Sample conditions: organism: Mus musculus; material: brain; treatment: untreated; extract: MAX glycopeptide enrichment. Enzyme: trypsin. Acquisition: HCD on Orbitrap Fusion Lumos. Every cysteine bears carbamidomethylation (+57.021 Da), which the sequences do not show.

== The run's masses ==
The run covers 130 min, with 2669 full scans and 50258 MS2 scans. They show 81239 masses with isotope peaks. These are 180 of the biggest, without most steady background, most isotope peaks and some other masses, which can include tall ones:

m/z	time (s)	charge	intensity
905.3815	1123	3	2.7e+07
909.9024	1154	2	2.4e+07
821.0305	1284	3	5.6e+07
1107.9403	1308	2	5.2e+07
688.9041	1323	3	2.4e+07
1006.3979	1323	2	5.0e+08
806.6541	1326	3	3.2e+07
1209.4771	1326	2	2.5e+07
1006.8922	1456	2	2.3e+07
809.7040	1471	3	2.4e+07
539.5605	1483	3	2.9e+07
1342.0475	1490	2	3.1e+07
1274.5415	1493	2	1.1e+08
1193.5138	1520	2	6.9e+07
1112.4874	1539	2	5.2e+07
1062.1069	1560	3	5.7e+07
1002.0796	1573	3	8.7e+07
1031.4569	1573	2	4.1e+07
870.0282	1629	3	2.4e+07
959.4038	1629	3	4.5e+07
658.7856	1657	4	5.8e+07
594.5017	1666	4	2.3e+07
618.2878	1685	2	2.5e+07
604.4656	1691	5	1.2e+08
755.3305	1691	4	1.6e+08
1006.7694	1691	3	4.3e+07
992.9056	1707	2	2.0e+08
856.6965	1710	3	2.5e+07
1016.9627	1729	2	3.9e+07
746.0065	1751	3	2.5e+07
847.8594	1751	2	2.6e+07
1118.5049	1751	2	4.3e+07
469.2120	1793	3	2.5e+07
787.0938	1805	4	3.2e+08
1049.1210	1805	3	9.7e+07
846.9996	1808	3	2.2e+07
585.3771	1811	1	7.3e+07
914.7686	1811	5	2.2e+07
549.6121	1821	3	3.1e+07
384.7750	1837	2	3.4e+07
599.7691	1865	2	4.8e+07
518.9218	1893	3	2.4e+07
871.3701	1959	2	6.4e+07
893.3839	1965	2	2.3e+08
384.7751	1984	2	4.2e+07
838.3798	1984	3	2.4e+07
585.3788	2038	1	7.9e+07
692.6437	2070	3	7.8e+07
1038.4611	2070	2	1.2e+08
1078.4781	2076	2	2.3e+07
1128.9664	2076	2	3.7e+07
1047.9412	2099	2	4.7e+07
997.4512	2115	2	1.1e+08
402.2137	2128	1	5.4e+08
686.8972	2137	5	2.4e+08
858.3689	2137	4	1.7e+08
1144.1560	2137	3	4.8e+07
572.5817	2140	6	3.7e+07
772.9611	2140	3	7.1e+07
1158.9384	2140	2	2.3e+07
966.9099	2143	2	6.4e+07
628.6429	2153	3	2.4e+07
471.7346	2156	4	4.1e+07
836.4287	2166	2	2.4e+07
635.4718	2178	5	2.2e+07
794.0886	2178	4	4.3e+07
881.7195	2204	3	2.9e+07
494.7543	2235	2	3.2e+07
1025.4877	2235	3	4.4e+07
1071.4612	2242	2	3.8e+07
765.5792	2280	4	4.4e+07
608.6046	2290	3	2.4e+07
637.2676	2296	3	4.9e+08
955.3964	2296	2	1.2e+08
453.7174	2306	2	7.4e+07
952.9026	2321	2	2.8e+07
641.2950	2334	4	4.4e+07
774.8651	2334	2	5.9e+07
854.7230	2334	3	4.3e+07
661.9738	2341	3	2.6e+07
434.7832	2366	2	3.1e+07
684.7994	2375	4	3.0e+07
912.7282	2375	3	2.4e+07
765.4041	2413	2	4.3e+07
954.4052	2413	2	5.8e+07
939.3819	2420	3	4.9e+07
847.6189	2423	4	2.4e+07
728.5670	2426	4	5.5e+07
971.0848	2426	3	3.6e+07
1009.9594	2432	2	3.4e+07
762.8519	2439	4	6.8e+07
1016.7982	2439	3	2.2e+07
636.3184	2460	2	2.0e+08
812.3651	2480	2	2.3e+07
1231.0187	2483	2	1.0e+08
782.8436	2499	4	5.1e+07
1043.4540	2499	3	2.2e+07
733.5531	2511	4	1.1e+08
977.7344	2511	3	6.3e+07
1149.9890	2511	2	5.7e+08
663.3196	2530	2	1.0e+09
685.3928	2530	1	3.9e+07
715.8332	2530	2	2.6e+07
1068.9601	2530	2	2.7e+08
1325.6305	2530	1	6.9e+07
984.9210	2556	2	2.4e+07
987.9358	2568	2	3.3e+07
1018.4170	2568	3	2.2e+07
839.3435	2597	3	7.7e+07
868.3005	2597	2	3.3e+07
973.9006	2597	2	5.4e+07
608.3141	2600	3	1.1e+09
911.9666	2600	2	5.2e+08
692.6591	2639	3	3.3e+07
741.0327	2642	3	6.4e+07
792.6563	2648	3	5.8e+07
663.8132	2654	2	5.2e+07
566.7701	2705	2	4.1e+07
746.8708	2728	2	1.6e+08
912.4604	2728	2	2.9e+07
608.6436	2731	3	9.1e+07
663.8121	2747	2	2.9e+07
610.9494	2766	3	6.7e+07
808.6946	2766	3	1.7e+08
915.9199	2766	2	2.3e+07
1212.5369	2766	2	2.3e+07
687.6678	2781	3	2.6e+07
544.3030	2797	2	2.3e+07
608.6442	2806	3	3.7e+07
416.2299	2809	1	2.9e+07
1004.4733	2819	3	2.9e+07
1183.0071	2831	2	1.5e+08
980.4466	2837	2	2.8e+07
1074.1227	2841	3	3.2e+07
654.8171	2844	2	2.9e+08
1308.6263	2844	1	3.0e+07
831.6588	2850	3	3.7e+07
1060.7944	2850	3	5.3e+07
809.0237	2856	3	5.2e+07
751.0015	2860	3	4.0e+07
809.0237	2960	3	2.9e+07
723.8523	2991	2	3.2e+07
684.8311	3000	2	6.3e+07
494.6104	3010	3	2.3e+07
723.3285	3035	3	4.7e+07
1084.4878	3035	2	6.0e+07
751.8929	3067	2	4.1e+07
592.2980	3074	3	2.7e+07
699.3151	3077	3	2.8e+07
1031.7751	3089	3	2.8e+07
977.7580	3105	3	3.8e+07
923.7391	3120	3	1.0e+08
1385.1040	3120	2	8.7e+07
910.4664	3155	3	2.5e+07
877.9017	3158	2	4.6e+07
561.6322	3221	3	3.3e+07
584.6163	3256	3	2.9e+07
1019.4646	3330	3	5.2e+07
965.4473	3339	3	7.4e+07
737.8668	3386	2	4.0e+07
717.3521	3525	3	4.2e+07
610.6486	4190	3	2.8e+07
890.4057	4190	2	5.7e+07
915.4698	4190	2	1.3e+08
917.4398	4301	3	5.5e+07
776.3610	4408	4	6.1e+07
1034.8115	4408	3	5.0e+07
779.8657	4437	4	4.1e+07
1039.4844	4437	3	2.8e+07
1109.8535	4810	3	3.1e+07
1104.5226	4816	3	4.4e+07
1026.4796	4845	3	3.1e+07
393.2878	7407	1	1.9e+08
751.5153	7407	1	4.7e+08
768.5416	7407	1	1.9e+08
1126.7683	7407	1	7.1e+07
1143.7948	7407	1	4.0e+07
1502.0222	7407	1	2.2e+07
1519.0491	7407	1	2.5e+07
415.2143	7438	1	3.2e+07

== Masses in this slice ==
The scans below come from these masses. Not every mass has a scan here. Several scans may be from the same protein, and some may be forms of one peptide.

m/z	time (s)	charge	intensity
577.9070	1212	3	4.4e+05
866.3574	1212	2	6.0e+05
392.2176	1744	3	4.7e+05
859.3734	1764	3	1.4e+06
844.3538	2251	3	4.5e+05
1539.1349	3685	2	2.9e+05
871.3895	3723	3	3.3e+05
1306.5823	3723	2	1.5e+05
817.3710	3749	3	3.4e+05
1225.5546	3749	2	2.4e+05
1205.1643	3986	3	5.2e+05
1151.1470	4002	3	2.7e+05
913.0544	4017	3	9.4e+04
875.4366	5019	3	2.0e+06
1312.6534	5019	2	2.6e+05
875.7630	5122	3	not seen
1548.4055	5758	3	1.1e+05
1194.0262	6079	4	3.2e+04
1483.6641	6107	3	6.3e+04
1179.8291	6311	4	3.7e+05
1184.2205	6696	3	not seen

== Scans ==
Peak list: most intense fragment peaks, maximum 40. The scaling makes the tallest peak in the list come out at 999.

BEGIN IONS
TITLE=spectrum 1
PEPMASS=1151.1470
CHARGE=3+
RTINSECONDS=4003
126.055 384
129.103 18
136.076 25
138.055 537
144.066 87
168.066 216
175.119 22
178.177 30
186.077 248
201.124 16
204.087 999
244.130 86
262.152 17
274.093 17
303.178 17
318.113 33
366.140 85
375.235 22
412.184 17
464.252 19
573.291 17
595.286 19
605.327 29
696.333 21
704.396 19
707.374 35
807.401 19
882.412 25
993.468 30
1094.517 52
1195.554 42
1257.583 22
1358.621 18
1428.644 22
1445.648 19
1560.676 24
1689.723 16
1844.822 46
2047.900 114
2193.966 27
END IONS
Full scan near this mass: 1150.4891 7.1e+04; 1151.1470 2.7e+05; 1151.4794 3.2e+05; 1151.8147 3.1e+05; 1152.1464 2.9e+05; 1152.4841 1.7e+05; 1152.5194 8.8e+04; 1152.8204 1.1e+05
Peak annotations:
136.076: Imm-Y
138.055: HexNAc fragment
144.066: HexNAc fragment
168.066: HexNAc-2H2O
175.119: y1
186.077: HexNAc-H2O
201.124: VT internal
204.087: HexNAc
244.130: y4-NH3++
262.152: y2
318.113: b3
366.140: HexHexNAc
375.235: y3
605.327: y5
704.396: y6
993.468: y8
1094.517: y9
1257.583: y10
1428.644: y12
1844.822: Y0
2047.900: Y1
2193.966: Y1+Fuc
Assignment: DAMVGNYTCEVTELSR plus an N-glycan near 1607 Da; its composition is open
Chance of being right: 90%
Close rivals: n/a
From: Isoform 2 of Leukocyte surface antigen CD47 (Cd47, Q61735-2) (or a close relative)

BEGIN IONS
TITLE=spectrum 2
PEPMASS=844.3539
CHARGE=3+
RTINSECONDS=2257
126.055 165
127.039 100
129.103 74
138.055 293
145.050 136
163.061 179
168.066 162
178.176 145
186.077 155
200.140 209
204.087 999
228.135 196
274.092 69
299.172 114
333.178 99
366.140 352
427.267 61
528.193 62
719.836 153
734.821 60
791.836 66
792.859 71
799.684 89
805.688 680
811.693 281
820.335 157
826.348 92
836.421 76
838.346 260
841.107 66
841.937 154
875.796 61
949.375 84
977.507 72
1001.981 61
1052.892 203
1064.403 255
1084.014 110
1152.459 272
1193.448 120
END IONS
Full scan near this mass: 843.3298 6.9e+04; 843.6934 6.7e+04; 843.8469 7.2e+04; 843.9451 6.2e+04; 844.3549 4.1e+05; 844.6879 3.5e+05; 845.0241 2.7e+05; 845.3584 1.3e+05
Peak annotations:
129.103: y1-H2O
200.140: a2
228.135: b2
299.172: b3
333.178: y3
427.267: b4
791.836: b15++
811.693: parent-H3PO4+++
820.335: y7
838.346: parent-H2O+++
875.796: y15++
949.375: y8
1052.892: y19++
1064.403: y9
1152.459: y21++
1193.448: y10
Assignment: NLAKPGVTSTS(ph)DSEDEDDQEGEK
Chance of being right: 25%
Close rivals: NLAKPGVTS(ph)TSDSEDEDDQEGEK (25%); NLAKPGVTST(ph)SDSEDEDDQEGEK (20%); NLAKPGVTSTSDS(ph)EDEDDQEGEK (10%)
From: PC4 and SFRS1-interacting protein (Psip1, Q99JF8), if the peptide is right

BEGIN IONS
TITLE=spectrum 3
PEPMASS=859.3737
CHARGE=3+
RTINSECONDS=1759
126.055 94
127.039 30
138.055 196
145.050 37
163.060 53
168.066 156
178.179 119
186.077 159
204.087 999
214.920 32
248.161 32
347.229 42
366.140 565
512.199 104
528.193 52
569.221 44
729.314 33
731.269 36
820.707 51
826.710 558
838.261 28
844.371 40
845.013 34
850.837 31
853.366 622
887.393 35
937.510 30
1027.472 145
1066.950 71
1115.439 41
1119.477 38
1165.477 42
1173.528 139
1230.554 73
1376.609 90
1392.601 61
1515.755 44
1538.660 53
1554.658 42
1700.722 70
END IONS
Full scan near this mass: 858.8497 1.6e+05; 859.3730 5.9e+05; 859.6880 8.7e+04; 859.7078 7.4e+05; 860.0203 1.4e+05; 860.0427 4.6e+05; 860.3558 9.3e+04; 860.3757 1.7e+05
Peak annotations:
248.161: y2
347.229: y3
729.314: y12++
826.710: parent-H3PO4+++
844.371: b15-NH3++
853.366: parent-H2O+++
887.393: b16-H3PO4++
1066.950: y18++
1115.439: b19++
1119.477: b10
Assignment: ETNVSKEDTDQEEKAS(ph)NEDVTK
Chance of being right: 55%
Close rivals: n/a
From: PC4 and SFRS1-interacting protein (Psip1, Q99JF8), if the peptide is right

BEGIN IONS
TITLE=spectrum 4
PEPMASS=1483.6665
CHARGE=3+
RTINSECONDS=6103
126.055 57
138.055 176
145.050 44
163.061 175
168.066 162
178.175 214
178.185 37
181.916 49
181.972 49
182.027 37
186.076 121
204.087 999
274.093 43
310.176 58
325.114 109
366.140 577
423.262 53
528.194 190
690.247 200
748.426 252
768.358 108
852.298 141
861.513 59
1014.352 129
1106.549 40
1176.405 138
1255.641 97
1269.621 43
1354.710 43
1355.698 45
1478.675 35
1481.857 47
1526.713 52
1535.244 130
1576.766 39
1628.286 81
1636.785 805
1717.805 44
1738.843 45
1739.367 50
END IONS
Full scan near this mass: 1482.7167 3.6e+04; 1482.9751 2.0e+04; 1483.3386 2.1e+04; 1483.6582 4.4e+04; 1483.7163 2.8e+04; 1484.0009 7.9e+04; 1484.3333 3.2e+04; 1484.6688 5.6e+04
Peak annotations:
138.055: HexNAc fragment
168.066: HexNAc-2H2O
186.076: HexNAc-H2O
204.087: HexNAc
310.176: y2
366.140: HexHexNAc
423.262: y3
528.194: Hex2HexNAc
748.426: y6
768.358: b6
861.513: y7
1106.549: b9
1255.641: y10
1269.621: b10
1354.710: y11
1535.244: Y0++
1636.785: Y1++
Assignment: NIYTEFPQLYNNSMVCSFLPEVIYK carrying about 1379 Da of N-glycan of unsettled composition, taking the precursor as the M+1 isotope peak
Chance of being right: 90%
Close rivals: n/a
From: Glycerophosphodiester phosphodiesterase 1 (Gde1, Q9JL56)

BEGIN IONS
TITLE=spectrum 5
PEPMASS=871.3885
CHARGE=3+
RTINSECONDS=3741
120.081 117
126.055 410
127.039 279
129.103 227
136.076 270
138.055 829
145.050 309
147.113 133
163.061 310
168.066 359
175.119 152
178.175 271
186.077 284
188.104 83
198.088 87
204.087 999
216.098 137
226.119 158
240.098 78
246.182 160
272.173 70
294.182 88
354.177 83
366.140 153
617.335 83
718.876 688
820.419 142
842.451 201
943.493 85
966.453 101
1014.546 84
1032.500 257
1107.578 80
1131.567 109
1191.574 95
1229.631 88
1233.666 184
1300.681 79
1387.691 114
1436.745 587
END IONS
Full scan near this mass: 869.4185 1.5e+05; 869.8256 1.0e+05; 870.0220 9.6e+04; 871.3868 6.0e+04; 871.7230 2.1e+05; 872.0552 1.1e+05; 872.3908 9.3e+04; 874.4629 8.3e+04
Peak annotations:
120.081: Imm-F
129.103: y1-H2O
138.055: HexNAc fragment
147.113: y1
168.066: HexNAc-2H2O
186.077: HexNAc-H2O
204.087: HexNAc
246.182: y2
366.140: HexHexNAc
617.335: Y0++
718.876: Y1++
820.419: Y2++
1233.666: Y0
1436.745: Y1
Assignment: HN(HexNAc2Hex6)LTIFFDVK
Chance of being right: 90%
Close rivals: n/a
From: Glycerophosphodiester phosphodiesterase 1 (Gde1, Q9JL56)

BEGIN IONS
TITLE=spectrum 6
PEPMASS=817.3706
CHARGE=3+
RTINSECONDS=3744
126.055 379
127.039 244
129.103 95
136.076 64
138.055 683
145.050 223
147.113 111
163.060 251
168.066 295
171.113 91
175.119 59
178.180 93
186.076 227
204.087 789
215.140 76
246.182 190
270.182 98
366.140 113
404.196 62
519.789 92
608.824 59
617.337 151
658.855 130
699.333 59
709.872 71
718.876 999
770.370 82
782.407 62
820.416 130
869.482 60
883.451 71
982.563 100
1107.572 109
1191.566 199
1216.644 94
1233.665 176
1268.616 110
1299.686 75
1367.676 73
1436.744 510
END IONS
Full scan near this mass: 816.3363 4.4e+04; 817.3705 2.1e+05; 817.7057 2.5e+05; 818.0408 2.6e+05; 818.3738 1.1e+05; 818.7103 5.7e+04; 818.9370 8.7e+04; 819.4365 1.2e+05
Peak annotations:
129.103: y1-H2O
138.055: HexNAc fragment
147.113: y1
168.066: HexNAc-2H2O
186.076: HexNAc-H2O
204.087: HexNAc
215.140: LT internal
246.182: y2
366.140: HexHexNAc
617.337: Y0++
718.876: Y1++
820.416: Y2++
869.482: y7
982.563: y8
1233.665: Y0
1436.744: Y1
Assignment: HN(HexNAc2Hex5)LTIFFDVK
Chance of being right: 90%
Close rivals: n/a
From: Glycerophosphodiester phosphodiesterase 1 (Gde1, Q9JL56)

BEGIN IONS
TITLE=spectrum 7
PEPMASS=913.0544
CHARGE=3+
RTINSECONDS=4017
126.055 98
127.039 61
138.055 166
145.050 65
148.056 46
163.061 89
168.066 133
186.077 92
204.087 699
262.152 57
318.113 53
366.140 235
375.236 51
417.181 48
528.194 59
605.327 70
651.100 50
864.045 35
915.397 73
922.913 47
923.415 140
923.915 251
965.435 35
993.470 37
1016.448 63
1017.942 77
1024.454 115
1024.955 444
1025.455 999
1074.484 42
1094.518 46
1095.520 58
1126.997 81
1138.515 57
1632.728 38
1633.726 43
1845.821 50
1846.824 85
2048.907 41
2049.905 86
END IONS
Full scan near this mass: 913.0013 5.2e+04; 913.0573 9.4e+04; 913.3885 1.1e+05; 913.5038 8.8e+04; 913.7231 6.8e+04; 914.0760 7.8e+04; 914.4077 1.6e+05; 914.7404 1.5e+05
Peak annotations:
138.055: HexNAc fragment
168.066: HexNAc-2H2O
186.077: HexNAc-H2O
204.087: HexNAc
262.152: y2
318.113: b3
366.140: HexHexNAc
375.236: y3
417.181: b4
528.194: Hex2HexNAc
605.327: y5
922.913: Y0++
993.470: y8
1024.454: Y1++
1094.518: y9
1095.520: y9 iso1
Assignment: DAMVGN(HexNAc2Hex3)YTCEVTELSR
Chance of being right: 90%
Close rivals: n/a
From: Isoform 2 of Leukocyte surface antigen CD47 (Cd47, Q61735-2) (or a close relative)

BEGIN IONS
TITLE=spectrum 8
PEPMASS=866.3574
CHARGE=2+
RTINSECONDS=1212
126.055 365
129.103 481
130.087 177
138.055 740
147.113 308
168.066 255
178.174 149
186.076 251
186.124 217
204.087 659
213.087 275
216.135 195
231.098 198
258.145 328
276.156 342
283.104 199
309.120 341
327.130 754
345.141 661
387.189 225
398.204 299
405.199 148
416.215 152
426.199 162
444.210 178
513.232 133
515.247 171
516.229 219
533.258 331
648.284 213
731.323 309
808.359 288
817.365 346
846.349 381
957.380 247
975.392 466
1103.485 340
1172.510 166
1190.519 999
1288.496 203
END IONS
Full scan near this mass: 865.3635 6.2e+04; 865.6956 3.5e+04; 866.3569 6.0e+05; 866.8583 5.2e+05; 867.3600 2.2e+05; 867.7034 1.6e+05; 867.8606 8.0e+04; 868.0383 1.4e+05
Peak annotations:
129.103: y1-H2O
130.087: y1-NH3
147.113: y1
213.087: b2-H2O
216.135: SK internal
231.098: b2
258.145: y2-H2O
276.156: y2
327.130: b3-H2O
345.141: b3
387.189: y3-H2O
405.199: y3
416.215: a4
426.199: b4-H2O
444.210: b4
513.232: b5-H2O
515.247: y4-H2O
516.229: y4-NH3
533.258: y4
648.284: y5
731.323: y6-H3PO4
817.365: parent-H3PO4++
846.349: y7-H3PO4
975.392: y8-H3PO4
1103.485: y9-H3PO4
1190.519: y10-H3PO4
1288.496: y10
Assignment: ETNVSKEDT(ph)DQEEK
Chance of being right: 98%
Close rivals: n/a
From: PC4 and SFRS1-interacting protein (Psip1, Q99JF8)

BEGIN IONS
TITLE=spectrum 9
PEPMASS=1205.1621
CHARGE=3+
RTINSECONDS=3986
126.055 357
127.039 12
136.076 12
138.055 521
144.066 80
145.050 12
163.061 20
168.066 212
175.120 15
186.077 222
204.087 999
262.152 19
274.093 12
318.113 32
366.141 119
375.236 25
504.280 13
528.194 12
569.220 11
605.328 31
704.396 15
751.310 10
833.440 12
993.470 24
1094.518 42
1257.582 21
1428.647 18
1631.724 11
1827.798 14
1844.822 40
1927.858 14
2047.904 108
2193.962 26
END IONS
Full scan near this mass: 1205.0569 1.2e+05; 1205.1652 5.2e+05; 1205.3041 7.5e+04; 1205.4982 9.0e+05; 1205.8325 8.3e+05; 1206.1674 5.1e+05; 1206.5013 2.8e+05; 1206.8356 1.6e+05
Peak annotations:
136.076: Imm-Y
138.055: HexNAc fragment
144.066: HexNAc fragment
168.066: HexNAc-2H2O
175.120: y1
186.077: HexNAc-H2O
204.087: HexNAc
262.152: y2
318.113: b3
366.141: HexHexNAc
375.236: y3
504.280: y4
528.194: Hex2HexNAc
605.328: y5
704.396: y6
751.310: b7
833.440: y7
993.470: y8
1094.518: y9
1257.582: y10
1428.647: y12
1844.822: Y0
2047.904: Y1
2193.962: Y1+Fuc
Assignment: DAMVGN(HexNAc4Hex5Fuc1)YTCEVTELSR
Chance of being right: 90%
Close rivals: n/a
From: Isoform 2 of Leukocyte surface antigen CD47 (Cd47, Q61735-2) (or a close relative)

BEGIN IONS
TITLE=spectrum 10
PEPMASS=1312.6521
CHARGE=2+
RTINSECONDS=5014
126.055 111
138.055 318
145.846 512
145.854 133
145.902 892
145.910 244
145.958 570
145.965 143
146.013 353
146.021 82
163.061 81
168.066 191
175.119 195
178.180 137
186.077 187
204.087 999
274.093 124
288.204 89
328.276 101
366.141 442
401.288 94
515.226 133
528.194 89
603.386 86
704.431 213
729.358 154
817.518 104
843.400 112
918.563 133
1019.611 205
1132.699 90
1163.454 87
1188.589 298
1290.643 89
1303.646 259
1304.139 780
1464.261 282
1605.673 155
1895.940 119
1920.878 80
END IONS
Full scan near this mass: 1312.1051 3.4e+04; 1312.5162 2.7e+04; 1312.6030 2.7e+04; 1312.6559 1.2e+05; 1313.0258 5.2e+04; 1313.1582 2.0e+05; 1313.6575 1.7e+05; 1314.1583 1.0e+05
Peak annotations:
175.119: y1
288.204: y2
401.288: y3
515.226: b4
603.386: y5
704.431: y6
729.358: b6
817.518: y7
843.400: b7
918.563: y8
1019.611: y9
1132.699: y10
1163.454: b9
1188.589: y21++
1303.646: parent-H2O++
1304.139: parent-NH3++
1605.673: b14
1895.940: y17
1920.878: b17
Assignment: TFHETLNCCGSNALTTLTTTILR
Chance of being right: 99%
Close rivals: n/a
From: CD81 antigen (Cd81, P35762)

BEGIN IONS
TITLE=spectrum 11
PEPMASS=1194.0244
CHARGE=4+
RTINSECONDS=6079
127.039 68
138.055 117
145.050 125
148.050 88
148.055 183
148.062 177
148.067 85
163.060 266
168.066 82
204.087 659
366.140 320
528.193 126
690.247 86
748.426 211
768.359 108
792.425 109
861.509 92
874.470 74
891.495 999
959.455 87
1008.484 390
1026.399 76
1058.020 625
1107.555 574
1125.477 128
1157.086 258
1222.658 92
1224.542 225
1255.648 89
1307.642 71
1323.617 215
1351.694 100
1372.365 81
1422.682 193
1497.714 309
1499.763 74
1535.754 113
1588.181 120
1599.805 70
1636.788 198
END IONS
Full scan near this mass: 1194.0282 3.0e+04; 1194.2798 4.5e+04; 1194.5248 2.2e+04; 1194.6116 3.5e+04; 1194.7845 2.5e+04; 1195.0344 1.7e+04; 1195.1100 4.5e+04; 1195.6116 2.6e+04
Peak annotations: none made
Assignment: no reliable match

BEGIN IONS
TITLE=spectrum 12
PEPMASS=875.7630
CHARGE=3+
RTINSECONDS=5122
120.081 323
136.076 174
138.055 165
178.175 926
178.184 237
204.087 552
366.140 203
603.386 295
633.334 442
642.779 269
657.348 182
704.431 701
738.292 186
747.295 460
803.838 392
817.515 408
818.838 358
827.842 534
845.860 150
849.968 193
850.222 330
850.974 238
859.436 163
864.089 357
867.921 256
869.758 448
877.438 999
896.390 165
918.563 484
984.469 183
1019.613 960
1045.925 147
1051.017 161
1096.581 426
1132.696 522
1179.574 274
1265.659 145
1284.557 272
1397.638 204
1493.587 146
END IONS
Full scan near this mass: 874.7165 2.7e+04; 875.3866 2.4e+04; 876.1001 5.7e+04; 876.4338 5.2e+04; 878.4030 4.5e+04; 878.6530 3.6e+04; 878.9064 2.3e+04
Against scan 10, this peptide measures about 0.98 Da heavier. Shared peaks include scan 10's y5, y6, y7, y8, y9 and y10.
Peak annotations:
120.081: Imm-F
603.386: y5
704.431: y6
738.292: b13-H2O++
747.295: b13++
803.838: b14++
817.515: y7
869.758: parent-H2O+++
918.563: y8
1019.613: y9
1132.696: y10
1493.587: b13
Assignment: TFHETLN(deam)CCGSNALTTLTTTILR
Chance of being right: 50%
Close rivals: TFHETLNCCGSN(deam)ALTTLTTTILR (25%)
From: CD81 antigen (Cd81, P35762), if the peptide is right

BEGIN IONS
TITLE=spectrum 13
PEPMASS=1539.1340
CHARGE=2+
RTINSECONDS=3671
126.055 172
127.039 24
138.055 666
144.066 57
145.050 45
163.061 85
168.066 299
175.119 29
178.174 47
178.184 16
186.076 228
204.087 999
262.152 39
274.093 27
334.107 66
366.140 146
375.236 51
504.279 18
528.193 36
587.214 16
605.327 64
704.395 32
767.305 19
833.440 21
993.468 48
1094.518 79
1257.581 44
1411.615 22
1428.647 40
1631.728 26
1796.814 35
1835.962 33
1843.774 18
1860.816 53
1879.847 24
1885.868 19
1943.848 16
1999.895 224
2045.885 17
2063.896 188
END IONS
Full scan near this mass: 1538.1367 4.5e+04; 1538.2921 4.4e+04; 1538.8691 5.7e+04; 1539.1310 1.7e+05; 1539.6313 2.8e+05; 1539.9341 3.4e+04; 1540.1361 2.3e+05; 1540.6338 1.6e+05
Peak annotations:
138.055: HexNAc fragment
144.066: HexNAc fragment
168.066: HexNAc-2H2O
175.119: y1
186.076: HexNAc-H2O
204.087: HexNAc
262.152: y2
334.107: b3
366.140: HexHexNAc
375.236: y3
504.279: y4
528.193: Hex2HexNAc
587.214: b6-NH3
605.327: y5
704.395: y6
767.305: b7
833.440: y7
993.468: y8
1094.518: y9
1257.581: y10
1411.615: y12-NH3
1428.647: y12
1860.816: Y0
2063.896: Y1
Assignment: DAM(ox)VGNYTCEVTELSR with an N-glycan of about 1216 Da, composition not settled
Chance of being right: 90%
Close rivals: n/a
From: Isoform 2 of Leukocyte surface antigen CD47 (Cd47, Q61735-2) (or a close relative)

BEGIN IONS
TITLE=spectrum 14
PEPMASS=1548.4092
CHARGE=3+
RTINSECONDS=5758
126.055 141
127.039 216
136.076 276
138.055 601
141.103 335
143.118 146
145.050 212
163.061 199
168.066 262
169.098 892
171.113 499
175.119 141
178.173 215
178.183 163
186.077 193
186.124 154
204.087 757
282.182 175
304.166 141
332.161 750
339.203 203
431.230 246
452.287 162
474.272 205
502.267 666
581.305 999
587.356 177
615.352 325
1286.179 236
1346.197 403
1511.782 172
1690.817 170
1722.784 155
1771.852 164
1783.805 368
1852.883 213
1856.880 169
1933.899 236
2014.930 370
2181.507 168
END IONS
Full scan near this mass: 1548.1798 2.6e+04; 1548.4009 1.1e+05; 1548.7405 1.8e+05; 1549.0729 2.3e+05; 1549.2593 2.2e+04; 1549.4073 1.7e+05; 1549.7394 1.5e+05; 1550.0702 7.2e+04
Peak annotations: none made
Assignment: not identified

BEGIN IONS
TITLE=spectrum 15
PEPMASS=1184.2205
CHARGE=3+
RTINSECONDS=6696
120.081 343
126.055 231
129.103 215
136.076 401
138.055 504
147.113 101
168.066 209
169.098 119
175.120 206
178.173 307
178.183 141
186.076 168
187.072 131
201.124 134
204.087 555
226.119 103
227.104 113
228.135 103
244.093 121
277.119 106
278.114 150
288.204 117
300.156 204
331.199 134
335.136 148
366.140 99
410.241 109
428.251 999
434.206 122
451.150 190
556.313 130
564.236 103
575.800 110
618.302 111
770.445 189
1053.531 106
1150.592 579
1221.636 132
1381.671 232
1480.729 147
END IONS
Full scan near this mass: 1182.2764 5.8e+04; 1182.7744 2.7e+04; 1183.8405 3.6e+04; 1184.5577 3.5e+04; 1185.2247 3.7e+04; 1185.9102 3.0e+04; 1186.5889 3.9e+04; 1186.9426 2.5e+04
Peak annotations:
120.081: Imm-F
129.103: y1-H2O
136.076: Imm-Y
147.113: y1
226.119: GAP internal
278.114: b2
300.156: GEL internal
331.199: y3
335.136: b3
410.241: y4-H2O
428.251: y4
434.206: b4
556.313: y6
Assignment: NYGVVGPDDLYDVYCYAEDLNGELFLGAPPSK
Chance of being right: 60%
Close rivals: n/a
From: Brevican core protein (Bcan, Q61361), if the peptide is right

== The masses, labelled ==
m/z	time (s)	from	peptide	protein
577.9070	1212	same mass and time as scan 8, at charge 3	ETNVSKEDT(ph)DQEEK	Psip1
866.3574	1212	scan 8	ETNVSKEDT(ph)DQEEK	Psip1
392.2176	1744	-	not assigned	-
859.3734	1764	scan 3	ETNVSKEDTDQEEKAS(ph)NEDVTK (uncertain)	Psip1, if the peptide is right
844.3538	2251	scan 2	NLAKPGVTSTS(ph)DSEDEDDQEGEK (only a guess)	Psip1, if the peptide is right
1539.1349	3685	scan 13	DAM(ox)VGNYTCEVTELSR, glycosylated (about 1216 Da of glycan, composition uncertain)	Cd47 (or a close relative)
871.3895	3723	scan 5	HN(HexNAc2Hex6)LTIFFDVK	Gde1
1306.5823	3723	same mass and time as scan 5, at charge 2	HN(HexNAc2Hex6)LTIFFDVK	Gde1
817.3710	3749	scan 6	HN(HexNAc2Hex5)LTIFFDVK	Gde1
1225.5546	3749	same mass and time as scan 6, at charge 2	HN(HexNAc2Hex5)LTIFFDVK	Gde1
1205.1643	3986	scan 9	DAMVGN(HexNAc4Hex5Fuc1)YTCEVTELSR	Cd47 (or a close relative)
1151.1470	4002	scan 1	DAMVGNYTCEVTELSR, glycosylated (about 1607 Da of glycan, composition uncertain)	Cd47 (or a close relative)
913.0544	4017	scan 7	DAMVGN(HexNAc2Hex3)YTCEVTELSR	Cd47 (or a close relative)
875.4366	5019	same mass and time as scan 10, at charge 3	TFHETLNCCGSNALTTLTTTILR	Cd81
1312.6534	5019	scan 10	TFHETLNCCGSNALTTLTTTILR	Cd81
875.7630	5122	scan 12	TFHETLN(deam)CCGSNALTTLTTTILR (uncertain)	Cd81, if the peptide is right
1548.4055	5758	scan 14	not assigned	-
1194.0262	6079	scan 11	not assigned	-
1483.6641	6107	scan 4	NIYTEFPQLYNNSMVCSFLPEVIYK with an N-glycan of about 1379 Da, composition not settled, taking the precursor as the M+1 isotope peak	Gde1
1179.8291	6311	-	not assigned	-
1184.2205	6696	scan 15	NYGVVGPDDLYDVYCYAEDLNGELFLGAPPSK (uncertain)	Bcan, if the peptide is right

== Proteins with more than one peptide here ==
- Scans 4, 5 and 6: 2 peptides of Glycerophosphodiester phosphodiesterase 1 (Gde1, Q9JL56). These scans cover residues 167-176 and 188-212 of its 331 residues.